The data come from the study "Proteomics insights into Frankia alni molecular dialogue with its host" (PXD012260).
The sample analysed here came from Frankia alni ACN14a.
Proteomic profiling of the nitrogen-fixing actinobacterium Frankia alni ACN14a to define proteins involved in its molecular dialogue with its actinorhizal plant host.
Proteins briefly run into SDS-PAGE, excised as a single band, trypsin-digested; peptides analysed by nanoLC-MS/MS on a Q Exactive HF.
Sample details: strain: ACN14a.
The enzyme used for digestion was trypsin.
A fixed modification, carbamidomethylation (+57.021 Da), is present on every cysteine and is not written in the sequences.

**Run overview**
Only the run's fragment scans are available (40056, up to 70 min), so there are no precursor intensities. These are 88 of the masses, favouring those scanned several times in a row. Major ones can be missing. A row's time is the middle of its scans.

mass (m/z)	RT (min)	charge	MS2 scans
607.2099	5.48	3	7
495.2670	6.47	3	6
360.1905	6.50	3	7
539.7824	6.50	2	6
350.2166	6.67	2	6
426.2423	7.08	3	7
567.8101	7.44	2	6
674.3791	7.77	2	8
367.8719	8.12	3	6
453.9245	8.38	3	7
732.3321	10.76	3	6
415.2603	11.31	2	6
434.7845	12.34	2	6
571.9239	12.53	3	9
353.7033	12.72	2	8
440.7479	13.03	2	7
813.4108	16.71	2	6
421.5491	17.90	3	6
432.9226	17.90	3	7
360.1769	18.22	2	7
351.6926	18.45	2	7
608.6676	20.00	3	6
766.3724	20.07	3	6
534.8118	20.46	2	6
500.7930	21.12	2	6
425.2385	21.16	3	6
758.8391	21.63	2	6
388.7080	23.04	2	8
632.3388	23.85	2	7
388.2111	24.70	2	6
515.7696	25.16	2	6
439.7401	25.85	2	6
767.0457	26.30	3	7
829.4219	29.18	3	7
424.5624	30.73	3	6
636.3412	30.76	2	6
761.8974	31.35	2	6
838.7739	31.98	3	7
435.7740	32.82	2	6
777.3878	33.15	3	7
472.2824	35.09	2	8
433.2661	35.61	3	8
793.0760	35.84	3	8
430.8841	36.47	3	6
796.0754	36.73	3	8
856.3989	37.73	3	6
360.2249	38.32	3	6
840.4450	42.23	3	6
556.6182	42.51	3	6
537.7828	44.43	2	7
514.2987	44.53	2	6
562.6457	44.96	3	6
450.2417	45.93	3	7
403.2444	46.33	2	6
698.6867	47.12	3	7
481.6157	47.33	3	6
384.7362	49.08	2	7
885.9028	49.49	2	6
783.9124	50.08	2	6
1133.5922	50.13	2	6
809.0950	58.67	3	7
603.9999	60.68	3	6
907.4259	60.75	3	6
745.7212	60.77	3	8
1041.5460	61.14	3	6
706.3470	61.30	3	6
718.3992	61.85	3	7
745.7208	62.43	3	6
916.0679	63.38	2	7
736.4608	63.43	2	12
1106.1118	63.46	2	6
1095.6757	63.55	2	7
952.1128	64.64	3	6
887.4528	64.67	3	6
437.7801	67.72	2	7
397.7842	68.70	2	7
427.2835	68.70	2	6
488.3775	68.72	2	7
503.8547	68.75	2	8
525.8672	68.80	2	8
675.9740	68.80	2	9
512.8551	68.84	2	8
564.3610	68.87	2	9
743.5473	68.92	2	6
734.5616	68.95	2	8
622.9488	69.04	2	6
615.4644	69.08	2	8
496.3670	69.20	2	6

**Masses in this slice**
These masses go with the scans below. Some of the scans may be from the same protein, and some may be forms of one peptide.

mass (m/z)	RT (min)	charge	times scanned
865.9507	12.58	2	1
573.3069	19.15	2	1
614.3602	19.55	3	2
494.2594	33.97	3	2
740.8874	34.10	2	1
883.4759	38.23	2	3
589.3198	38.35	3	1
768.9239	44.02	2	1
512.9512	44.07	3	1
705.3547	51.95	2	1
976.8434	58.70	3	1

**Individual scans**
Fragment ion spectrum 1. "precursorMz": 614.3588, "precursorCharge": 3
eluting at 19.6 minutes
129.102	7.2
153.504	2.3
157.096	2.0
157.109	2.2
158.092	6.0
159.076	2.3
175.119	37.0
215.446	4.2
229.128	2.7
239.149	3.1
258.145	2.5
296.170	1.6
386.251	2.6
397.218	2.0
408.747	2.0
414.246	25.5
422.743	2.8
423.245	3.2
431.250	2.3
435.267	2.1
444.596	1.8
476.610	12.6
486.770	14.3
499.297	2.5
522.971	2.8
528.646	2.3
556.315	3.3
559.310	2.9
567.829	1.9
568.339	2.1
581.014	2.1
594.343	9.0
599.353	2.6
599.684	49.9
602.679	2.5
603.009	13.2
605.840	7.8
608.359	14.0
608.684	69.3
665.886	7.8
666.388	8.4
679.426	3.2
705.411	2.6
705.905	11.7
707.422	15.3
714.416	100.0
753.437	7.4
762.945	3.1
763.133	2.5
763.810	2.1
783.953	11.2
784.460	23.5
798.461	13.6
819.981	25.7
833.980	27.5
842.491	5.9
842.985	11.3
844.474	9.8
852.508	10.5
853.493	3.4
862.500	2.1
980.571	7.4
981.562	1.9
First choice: TGVRPPVHQVRPLSAAR (secure)
Protein: Zinc-containing alcohol dehydrogenase (FRAAL5983, Q0RD65)
Assignments: y13++ 714.416, parent-NH3+++ 608.684, y1 175.119, b16++ 833.980, b4 414.246, b7 707.422, b9++ 486.770, b6 608.359, b15++ 798.461, y13-NH3++ 705.905, y14-NH3++ 783.953, y8-NH3 852.508, b8 844.474, y12++ iso1 666.388, y12++ 665.886, b11-NH3++ 605.840, y7-NH3 753.437, y9-NH3 980.571, int. GV-CO 129.102, y1-NH3 158.092, a7 679.426, b14++ 762.945, y10-NH3++ 559.310, b8++ 422.743, y2-NH3 229.128, a4 386.251, y13-H2O++ 705.411, y9++ 499.297, b3 258.145, b2 159.076, y14+++ 528.646, y1-H2O 157.109, y8++ 435.267, b4-NH3 397.218, int. GV 157.096, y10++ 567.829, b6-NH3++ 296.170

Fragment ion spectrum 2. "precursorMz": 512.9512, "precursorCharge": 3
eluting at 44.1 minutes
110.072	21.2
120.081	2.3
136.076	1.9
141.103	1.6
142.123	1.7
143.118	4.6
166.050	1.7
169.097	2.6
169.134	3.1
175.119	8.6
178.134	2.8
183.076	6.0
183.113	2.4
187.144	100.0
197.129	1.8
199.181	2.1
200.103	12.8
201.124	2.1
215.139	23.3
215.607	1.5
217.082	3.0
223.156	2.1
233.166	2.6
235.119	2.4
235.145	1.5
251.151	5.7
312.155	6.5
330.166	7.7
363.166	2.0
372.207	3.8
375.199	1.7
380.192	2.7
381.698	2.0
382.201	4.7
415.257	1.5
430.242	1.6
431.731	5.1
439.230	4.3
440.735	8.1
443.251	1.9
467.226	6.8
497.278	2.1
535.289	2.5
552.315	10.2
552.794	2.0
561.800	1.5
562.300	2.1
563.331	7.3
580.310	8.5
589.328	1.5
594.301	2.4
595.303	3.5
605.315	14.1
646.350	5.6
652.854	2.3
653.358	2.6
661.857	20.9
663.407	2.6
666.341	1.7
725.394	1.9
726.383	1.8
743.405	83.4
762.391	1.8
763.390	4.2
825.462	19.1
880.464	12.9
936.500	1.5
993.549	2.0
First choice: TLLSELHPGTLAER (secure)
Protein: Zinc-containing alcohol dehydrogenase (FRAAL5983, Q0RD65)
Assignments: a2 187.144, y7 743.405, b2 215.139, immonium H 110.072, y12++ 661.857, y11++ 605.315, y8 880.464, y1 175.119, y8++ 440.735, int. LSE 330.166, int. SELH 467.226, int. LSE-H2O 312.155, int. LH 251.151, y6 646.350, y8-H2O++ 431.731, y7++ 372.207, int. SE 217.082, int. ELH 380.192, y12-H2O++ iso1 653.358, int. HP 235.119, int. LS-H2O 183.113, y12-H2O++ 652.854, y9++ 497.278, int. LS 201.124, y10++ iso1 562.300, int. LH-CO 223.156, y10-H2O++ 552.794, y9 993.549, int. LLSE 443.251, y7-H2O 725.394, y7-NH3 726.383, b2-H2O 197.129, y3 375.199, y5 589.328, y10++ 561.800, b4 415.257

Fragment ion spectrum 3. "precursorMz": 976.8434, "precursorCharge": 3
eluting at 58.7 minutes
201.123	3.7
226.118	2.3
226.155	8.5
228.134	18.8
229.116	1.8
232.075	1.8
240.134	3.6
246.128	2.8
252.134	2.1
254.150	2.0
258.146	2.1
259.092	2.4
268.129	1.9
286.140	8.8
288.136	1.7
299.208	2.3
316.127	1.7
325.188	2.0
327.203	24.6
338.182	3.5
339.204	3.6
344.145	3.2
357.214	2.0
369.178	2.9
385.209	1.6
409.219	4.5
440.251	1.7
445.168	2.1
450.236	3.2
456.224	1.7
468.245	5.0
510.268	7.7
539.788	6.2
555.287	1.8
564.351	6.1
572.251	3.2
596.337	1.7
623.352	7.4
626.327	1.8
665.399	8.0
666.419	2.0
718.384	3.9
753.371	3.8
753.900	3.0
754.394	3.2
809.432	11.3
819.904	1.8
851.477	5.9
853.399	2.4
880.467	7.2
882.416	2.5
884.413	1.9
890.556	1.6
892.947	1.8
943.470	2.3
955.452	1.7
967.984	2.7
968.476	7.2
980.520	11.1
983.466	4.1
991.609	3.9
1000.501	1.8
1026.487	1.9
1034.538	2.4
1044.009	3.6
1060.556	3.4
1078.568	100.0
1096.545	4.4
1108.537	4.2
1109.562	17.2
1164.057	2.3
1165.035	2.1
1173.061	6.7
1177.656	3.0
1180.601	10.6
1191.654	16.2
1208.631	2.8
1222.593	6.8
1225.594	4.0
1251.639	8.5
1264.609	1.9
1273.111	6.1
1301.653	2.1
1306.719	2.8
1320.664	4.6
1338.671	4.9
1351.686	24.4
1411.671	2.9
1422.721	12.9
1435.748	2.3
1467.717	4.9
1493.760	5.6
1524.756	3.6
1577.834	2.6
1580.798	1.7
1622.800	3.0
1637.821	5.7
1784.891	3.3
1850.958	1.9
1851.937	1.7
First choice: NLVPKPAGLTWEEAACLPTAWLTAYR (secure)
Protein: Zinc-containing alcohol dehydrogenase (FRAAL5983, Q0RD65)
Assignments: y9 1078.568, b3 327.203, y11 1351.686, b2 228.134, y10 1191.654, y12 1422.721, y6 809.432, b23-H2O++ 1251.639, int. PK 226.155, y4 510.268, y5 623.352, y7 880.467, y9++ 539.788, int. PKPAGL 564.351, y13 1493.760, y3 409.219, b13++ 718.384, int. PAGL 339.204, y2 338.182, b20++ 1060.556, b14++ 753.900, y14 1622.800, b12 1306.719, b15 1577.834, int. EE 259.092, a3 299.208, b13 1435.748, int. PAG 226.118, y23++ 1301.653, b17 1850.958, int. AC 232.075, int. PAGLTW 626.327, int. WE 316.127, int. TW 288.136, int. PAGLT 440.251, int. PTAW 456.224
Probably co-isolated: EGVVTVEESNTFGLELELTEGMRFDK (3+, m/z 977.14): b3 286.140, b4 385.209, y6 753.371, y7 882.416, y8 983.466, y9 1096.545, y10 1225.594, y11 1338.671, y12 1467.717, y13 1580.798, y14 1637.821, y15 1784.891

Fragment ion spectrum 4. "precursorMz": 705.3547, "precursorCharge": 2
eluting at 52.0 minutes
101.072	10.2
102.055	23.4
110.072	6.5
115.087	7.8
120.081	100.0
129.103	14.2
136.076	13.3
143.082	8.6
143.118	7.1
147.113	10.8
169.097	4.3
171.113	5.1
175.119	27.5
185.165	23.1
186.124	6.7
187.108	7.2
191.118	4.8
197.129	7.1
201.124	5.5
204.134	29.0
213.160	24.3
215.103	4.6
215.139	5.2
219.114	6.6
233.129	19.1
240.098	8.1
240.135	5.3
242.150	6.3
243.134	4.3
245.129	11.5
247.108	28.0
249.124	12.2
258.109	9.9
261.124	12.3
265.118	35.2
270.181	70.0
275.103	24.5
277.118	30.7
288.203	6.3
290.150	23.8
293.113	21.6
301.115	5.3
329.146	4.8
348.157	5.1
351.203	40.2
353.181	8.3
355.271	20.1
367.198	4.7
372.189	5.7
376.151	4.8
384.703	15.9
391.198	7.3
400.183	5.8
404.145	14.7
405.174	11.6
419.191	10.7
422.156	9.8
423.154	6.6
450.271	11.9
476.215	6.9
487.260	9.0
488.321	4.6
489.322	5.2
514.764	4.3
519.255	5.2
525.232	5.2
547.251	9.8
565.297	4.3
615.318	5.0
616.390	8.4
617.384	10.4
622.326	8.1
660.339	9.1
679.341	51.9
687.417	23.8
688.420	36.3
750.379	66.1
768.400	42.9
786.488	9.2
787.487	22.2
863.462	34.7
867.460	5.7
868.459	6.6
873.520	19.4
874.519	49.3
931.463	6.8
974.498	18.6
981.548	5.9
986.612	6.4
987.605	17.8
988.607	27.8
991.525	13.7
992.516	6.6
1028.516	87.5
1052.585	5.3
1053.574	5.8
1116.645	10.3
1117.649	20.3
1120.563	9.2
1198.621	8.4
First choice: AAFEQLAGGDVFGK (secure)
Protein: Zinc-containing alcohol dehydrogenase (FRAAL5983, Q0RD65)
Assignments: immonium F 120.081, y8 750.379, y7 679.341, y3 351.203, y9 863.462, y2 204.134, b3 290.150, immonium E 102.055, y10-NH3 974.498, y1-H2O 129.103, y10 991.525, y4 450.271, int. FEQ 405.174, y1 147.113, b4 419.191, immonium Q 101.072, b5 547.251, y11 1120.563, b6 660.339, y10-H2O++ 487.260, b2 143.082, y6 622.326, a2 115.087, a4 391.198, y2-NH3 187.108, int. AFEQ 476.215, y2-H2O 186.124, int. LAG 242.150, int. AGGD 301.115, a5 519.255, int. AFE 348.157, int. GGDV 329.146, y5 565.297
Probably co-isolated: VLGLPYPGGPAVDR (2+, m/z 705.89): y1 175.119, b2 213.160, b3 270.181, y8 768.400, y9 931.463, y10 1028.516, y12 1198.621

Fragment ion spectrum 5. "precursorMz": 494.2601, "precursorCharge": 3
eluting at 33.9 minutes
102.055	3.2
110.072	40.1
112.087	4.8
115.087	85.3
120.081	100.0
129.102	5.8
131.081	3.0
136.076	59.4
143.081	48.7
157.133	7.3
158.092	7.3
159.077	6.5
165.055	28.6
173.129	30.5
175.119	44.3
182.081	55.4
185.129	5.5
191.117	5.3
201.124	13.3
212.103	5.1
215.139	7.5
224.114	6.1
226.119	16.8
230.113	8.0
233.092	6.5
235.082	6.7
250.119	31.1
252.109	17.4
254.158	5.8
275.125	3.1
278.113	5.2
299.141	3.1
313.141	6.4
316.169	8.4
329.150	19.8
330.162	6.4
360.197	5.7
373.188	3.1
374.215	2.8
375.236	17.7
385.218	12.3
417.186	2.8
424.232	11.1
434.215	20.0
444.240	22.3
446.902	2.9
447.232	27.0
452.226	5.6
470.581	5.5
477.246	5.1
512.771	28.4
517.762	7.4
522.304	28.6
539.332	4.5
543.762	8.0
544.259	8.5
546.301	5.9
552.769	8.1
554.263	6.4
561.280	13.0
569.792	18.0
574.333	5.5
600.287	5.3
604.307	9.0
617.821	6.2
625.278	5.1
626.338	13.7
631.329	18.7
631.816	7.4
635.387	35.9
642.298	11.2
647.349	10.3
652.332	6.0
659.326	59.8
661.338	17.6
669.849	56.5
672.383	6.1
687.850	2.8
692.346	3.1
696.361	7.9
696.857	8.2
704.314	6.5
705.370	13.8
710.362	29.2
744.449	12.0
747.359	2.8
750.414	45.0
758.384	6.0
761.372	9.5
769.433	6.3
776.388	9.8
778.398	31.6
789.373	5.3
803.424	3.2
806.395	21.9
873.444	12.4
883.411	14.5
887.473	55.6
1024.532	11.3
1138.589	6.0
First choice: AASLNHHDLFSLR (secure)
Protein: Zinc-containing alcohol dehydrogenase (FRAAL5983, Q0RD65)
Assignments: immonium F 120.081, a2 115.087, y11++ 669.849, y7 887.473, b2 143.081, y6 750.414, y1 175.119, immonium H 110.072, y5 635.387, int. SL-CO 173.129, y4 522.304, y8++ 512.771, y7++ 444.240, y9++ 569.792, y3 375.236, y11-NH3++ 661.338, int. NH 252.109, y12++ 705.370, y10++ 626.338, int. SL 201.124, y9-NH3++ 561.280, y8 1024.532, y12-NH3++ 696.857, b3 230.113, y12-H2O++ 696.361, y1-NH3 158.092, int. AS 159.077, y10-NH3++ 617.821, int. NH-CO 224.114, int. SLNH 452.226, y12+++ 470.581, b3-H2O 212.103, immonium R-NH3 112.087, int. HH 275.125, int. AS-CO 131.081, y11+++ 446.902

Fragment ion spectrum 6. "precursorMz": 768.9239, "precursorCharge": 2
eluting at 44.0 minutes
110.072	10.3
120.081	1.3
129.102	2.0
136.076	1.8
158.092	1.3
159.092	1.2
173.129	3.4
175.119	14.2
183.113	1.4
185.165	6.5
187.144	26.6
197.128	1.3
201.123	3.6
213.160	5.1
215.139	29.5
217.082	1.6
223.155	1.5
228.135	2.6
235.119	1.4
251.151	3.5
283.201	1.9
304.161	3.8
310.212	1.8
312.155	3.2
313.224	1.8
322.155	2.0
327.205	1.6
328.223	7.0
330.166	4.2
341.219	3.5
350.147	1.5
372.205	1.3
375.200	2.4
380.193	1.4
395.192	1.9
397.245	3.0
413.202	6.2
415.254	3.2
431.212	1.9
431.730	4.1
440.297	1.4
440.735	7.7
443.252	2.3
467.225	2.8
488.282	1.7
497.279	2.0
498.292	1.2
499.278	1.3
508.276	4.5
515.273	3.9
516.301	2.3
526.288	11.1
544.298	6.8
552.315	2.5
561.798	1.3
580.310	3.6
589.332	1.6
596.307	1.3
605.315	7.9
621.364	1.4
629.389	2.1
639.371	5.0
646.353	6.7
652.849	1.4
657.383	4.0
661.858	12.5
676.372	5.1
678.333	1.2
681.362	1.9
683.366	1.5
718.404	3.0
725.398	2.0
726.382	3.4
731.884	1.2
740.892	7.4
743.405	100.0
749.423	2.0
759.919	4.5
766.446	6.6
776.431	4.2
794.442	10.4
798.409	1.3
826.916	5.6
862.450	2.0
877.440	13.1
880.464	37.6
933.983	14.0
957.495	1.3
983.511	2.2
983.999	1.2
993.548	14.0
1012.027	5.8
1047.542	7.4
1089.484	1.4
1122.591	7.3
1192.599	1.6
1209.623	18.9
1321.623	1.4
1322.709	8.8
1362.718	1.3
Same neutral mass as scan 2, at another charge and at about the same time. The peaks in common include that scan's y7++, y8, y8++, y9, y9++, y10++, y11++ and y12++.
First choice: TLLSELHPGTLAER (secure)
Protein: Zinc-containing alcohol dehydrogenase (FRAAL5983, Q0RD65)
Assignments: y7 743.405, y8 880.464, b2 215.139, a2 187.144, y11 1209.623, y1 175.119, y9 993.548, y12++ 661.858, b5-H2O 526.288, b7 794.442, immonium H 110.072, y12 1322.709, y11++ 605.315, y8++ 440.735, y10 1122.591, b3 328.223, b5 544.298, y6 646.353, a7 766.446, b6-H2O 639.371, parent-H2O++ 759.919, int. LSE 330.166, b7-H2O 776.431, y8-H2O++ 431.730, b6 657.383, y2 304.161, int. LS 201.123, int. LH 251.151, y7-NH3 726.382, int. LS-CO 173.129, b4 415.254, int. LSE-H2O 312.155, y13++ 718.404, b4-H2O 397.245, int. SELH 467.225, y3 375.200, int. LLSE 443.252, a5 516.301, a6 629.389, y9++ 497.279, y8-H2O 862.450, y7-H2O 725.398, b3-H2O 310.212, y4 488.282, y11-NH3 1192.599, y5 589.332, int. SE 217.082, int. LH-CO 223.155, int. HP 235.119, y12-H2O++ 652.849, int. LS-H2O 183.113, int. ELH 380.193, y1-NH3 158.092, b2-H2O 197.128, y10++ 561.798, y7++ 372.205, b13 1362.718, y11-H2O++ 596.307

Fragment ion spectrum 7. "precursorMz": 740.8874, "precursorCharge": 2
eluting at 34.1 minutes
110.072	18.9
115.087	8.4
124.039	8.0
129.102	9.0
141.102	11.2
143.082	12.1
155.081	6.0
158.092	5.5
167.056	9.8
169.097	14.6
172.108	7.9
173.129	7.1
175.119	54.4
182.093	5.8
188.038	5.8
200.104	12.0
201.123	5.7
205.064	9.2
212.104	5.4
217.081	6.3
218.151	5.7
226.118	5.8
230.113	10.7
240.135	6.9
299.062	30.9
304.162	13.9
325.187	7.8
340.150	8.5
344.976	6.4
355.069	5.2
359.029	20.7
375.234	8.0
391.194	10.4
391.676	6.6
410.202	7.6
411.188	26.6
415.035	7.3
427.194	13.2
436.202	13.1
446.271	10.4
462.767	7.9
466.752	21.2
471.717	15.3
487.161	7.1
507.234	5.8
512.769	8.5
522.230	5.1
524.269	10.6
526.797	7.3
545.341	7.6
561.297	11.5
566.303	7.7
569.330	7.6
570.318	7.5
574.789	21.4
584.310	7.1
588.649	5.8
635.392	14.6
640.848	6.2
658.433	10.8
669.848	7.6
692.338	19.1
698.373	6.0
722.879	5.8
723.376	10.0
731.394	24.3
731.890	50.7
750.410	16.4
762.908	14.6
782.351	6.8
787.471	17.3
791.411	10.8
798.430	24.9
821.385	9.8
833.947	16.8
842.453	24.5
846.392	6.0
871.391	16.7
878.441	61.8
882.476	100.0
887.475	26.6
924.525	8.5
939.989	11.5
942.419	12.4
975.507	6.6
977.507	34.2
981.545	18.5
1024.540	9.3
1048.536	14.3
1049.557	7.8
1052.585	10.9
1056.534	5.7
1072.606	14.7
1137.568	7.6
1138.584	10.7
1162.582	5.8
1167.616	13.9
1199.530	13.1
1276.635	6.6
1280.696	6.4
The same neutral mass as scan 5, at another charge and at about the same time. Recurring here: that scan's y1, y3, y5, y6, y7, y8, y8++ and y11++.
First choice: AASLNHHDLFSLR (secure)
Protein: Zinc-containing alcohol dehydrogenase (FRAAL5983, Q0RD65)
Assignments: y1 175.119, parent-H2O++ 731.890, y7 887.475, immonium H 110.072, y6 750.410, b9-NH3++ 471.717, y5 635.392, b2 143.082, b3 230.113, y9 1138.584, y8 1024.540, y8++ 512.769, a2 115.087, y3 375.234, b4-H2O 325.187, y11++ 669.848, b8 846.392, y1-NH3 158.092, b3-H2O 212.104

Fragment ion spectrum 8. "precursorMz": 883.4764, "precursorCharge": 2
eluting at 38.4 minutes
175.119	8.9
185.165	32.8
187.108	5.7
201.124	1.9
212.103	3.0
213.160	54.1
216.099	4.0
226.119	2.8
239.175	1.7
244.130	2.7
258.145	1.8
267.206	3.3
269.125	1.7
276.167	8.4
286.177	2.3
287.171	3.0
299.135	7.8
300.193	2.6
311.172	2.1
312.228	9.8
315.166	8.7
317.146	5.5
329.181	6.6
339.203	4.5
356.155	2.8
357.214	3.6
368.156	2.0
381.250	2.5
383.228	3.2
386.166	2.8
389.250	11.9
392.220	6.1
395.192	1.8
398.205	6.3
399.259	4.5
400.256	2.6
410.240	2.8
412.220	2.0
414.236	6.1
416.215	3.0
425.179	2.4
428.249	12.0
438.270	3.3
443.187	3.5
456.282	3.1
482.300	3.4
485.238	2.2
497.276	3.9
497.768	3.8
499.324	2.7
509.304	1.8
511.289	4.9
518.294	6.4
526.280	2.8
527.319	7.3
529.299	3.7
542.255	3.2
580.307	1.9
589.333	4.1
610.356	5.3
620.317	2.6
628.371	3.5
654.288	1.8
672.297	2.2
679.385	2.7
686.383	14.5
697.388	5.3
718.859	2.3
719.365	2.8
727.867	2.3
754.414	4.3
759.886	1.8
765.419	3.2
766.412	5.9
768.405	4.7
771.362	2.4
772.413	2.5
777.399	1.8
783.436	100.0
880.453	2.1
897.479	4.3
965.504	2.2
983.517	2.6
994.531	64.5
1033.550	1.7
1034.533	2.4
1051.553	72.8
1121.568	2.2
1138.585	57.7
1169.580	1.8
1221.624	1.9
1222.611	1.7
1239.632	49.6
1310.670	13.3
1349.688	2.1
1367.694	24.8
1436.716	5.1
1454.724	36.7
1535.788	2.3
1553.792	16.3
First choice: IVVSGATSGPNPPAELTR (secure)
Protein: Zinc-containing alcohol dehydrogenase (FRAAL5983, Q0RD65)
Assignments: y7 783.436, y10 1051.553, y9 994.531, y11 1138.585, b2 213.160, y12 1239.632, y15 1454.724, a2 185.165, y14 1367.694, y16 1553.792, y6 686.383, y13 1310.670, y3 389.250, b3 312.228, y1 175.119, int. VSGA 315.166, y2 276.167, b6 527.319, y4 518.294, y7-NH3 766.412, int. VS 187.108, int. SGAT 317.146, b8-H2O 697.388, b7-H2O 610.356, y15-H2O 1436.716, b4 399.259, y8 897.479, b9-H2O 754.414, y5 589.333, int. SGA 216.099, y9++ 497.768, b7 628.371, b5-H2O 438.270, y7-H2O 765.419, b5 456.282, int. PN 212.103, y10++ 526.280, int. VSG-H2O 226.119, int. SGPN 356.155, y15-H2O++ iso1 719.365, int. VSG 244.130, a6 499.324, y12++ 620.317, b11 983.517, b9 772.413, b4-H2O 381.250, y10-NH3 1034.533, y15++ 727.867, y16-H2O 1535.788, y15-H2O++ 718.859, int. VVS 286.177, y11-NH3 1121.568, b11-H2O 965.504, y8-NH3 880.453, y14-H2O 1349.688, y12-H2O 1221.624, y16++ 777.399, b6-H2O 509.304, int. PPAE 395.192, y12-NH3 1222.611, int. GPN 269.125, y10-H2O 1033.550

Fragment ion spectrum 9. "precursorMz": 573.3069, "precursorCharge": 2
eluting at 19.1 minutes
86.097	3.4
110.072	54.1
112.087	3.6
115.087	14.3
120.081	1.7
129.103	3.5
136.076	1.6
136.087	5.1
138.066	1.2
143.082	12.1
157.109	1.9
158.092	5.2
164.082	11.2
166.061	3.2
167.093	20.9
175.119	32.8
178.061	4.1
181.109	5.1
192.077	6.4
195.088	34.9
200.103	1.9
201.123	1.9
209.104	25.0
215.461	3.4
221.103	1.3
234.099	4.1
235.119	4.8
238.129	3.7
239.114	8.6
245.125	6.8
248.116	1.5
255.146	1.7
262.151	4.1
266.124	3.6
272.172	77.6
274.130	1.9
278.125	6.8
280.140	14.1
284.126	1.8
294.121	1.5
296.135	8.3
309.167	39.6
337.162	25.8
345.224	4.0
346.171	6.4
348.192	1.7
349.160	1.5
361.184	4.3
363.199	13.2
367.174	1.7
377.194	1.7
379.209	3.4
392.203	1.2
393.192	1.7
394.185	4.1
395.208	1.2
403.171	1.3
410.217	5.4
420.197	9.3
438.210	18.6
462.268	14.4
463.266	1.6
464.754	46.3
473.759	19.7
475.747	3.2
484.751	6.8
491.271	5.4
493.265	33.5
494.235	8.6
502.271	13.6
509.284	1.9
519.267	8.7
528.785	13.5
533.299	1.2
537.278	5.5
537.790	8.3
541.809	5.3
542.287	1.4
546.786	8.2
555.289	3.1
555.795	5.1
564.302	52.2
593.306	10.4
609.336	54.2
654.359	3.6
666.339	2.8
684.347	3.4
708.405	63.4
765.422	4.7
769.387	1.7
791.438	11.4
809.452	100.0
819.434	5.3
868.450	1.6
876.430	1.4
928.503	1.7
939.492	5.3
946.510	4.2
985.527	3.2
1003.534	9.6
First choice: AAGHTVFVTSR (secure)
Protein: Zinc-containing alcohol dehydrogenase (FRAAL5983, Q0RD65)
Assignments: y7 809.452, y6 708.405, y5 609.336, immonium H 110.072, parent-H2O++ 564.302, y8-H2O++ 464.754, a4 309.167, int. GH 195.088, y9-H2O++ 493.265, y1 175.119, b4 337.162, int. GH-CO 167.093, y8++ 473.759, b5 438.210, y4 462.268, a2 115.087, y9++ 502.271, y10-H2O++ 528.785, y3 363.199, b2 143.082, y7-H2O 791.438, y9 1003.534, b5-H2O 420.197, b6-H2O 519.267, int. HT 239.114, y10++ 537.790, int. GHT 296.135, int. GHT-H2O 278.125, y2-NH3 245.125, y3-NH3 346.171, b6 537.278, a5 410.217, y1-NH3 158.092, y8 946.510, y2 262.151, int. AGH 266.124, immonium R-NH3 112.087, b7 684.347, y9-H2O 985.527, b7-H2O 666.339, int. TV 201.123, y1-H2O 157.109, a6 509.284, b3 200.103, immonium F 120.081, int. TVF 348.192, int. AGHT 367.174, y8-H2O 928.503, int. HT-H2O 221.103

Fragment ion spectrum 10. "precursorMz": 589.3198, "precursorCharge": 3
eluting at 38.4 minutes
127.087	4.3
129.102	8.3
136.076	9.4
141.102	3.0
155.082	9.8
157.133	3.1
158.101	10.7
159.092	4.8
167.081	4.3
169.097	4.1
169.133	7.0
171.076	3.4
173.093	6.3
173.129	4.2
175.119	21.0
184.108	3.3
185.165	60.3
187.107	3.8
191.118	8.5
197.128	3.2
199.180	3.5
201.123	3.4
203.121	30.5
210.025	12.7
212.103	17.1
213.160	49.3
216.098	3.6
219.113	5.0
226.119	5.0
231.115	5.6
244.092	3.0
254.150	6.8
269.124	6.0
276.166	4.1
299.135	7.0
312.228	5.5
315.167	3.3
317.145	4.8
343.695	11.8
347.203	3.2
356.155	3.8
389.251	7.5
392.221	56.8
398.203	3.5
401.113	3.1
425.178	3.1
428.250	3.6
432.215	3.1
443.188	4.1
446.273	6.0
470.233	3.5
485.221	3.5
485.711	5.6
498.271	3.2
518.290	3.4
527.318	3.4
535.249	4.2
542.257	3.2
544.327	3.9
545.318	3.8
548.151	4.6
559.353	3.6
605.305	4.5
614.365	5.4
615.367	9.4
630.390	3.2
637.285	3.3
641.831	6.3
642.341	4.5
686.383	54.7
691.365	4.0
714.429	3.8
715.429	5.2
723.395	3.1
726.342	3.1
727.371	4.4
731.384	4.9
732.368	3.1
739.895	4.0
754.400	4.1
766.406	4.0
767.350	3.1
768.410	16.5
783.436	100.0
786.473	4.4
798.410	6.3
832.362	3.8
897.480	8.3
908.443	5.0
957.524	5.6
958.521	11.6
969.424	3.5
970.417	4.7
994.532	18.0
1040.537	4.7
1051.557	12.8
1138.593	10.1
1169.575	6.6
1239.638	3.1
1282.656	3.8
Same neutral mass as scan 8, in a different charge state and at about the same time. The peaks in common include that scan's y4, y6, y7, y8, y9, y10, y11 and y12.
First choice: IVVSGATSGPNPPAELTR (secure)
Protein: Zinc-containing alcohol dehydrogenase (FRAAL5983, Q0RD65)
Assignments: y7 783.436, a2 185.165, y7++ 392.221, y6 686.383, b2 213.160, y1 175.119, y9 994.532, int. PN 212.103, y10 1051.557, y6++ 343.695, y11 1138.593, int. GP 155.082, y8 897.480, y3 389.251, int. AT 173.093, int. GPN 269.124, b3 312.228, int. SGAT 317.145, int. GP-CO 127.087, int. PA 169.097, y2 276.166, b9-H2O 754.400, y7-NH3 766.406, int. SGPN 356.155, int. VS 187.107, int. SGA 216.098, b6 527.318, y4 518.290, int. PN-CO 184.108, int. VSGA 315.167, y12 1239.638, int. PA-CO 141.102
Probably co-isolated: MVGPVLEEIAKEHGEK (3+, m/z 589.31): b2 231.115, y4 470.233, y6 727.371, y7 798.410, y9 1040.537, y10 1169.575, y11 1282.656

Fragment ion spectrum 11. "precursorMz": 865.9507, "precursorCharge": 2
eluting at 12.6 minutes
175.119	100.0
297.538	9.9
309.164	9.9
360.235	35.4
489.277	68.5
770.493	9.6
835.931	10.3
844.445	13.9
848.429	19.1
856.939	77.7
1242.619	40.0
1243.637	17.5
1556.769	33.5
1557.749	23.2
First choice: AAGHTVFVTSRDEGKR (uncertain)
Protein: Zinc-containing alcohol dehydrogenase (FRAAL5983, Q0RD65), if the peptide is right
Assignments: y1 175.119, parent-H2O++ 856.939, y4 489.277, b12 1242.619, y3 360.235, b15 1556.769

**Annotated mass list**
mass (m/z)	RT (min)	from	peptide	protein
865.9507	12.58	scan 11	AAGHTVFVTSRDEGKR (uncertain)	Zinc-containing alcohol dehydrogenase (Q0RD65), if the peptide is right
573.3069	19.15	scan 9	AAGHTVFVTSR	Zinc-containing alcohol dehydrogenase (Q0RD65)
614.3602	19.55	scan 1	TGVRPPVHQVRPLSAAR	Zinc-containing alcohol dehydrogenase (Q0RD65)
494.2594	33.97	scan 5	AASLNHHDLFSLR	Zinc-containing alcohol dehydrogenase (Q0RD65)
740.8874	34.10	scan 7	AASLNHHDLFSLR	Zinc-containing alcohol dehydrogenase (Q0RD65)
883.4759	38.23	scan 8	IVVSGATSGPNPPAELTR	Zinc-containing alcohol dehydrogenase (Q0RD65)
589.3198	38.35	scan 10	IVVSGATSGPNPPAELTR	Zinc-containing alcohol dehydrogenase (Q0RD65)
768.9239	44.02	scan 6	TLLSELHPGTLAER	Zinc-containing alcohol dehydrogenase (Q0RD65)
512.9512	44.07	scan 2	TLLSELHPGTLAER	Zinc-containing alcohol dehydrogenase (Q0RD65)
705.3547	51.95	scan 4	AAFEQLAGGDVFGK	Zinc-containing alcohol dehydrogenase (Q0RD65)
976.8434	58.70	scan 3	NLVPKPAGLTWEEAACLPTAWLTAYR	Zinc-containing alcohol dehydrogenase (Q0RD65)

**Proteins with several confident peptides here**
- Scans 1, 2, 3, 4, 5, 6, 7, 8, 9 and 10: 7 peptides of Zinc-containing alcohol dehydrogenase (FRAAL5983, Q0RD65). These scans cover residues 39-51, 101-114, 121-146, 181-191, 243-260 and 289-319 of its 324 residues. Scan 11 may belong here too.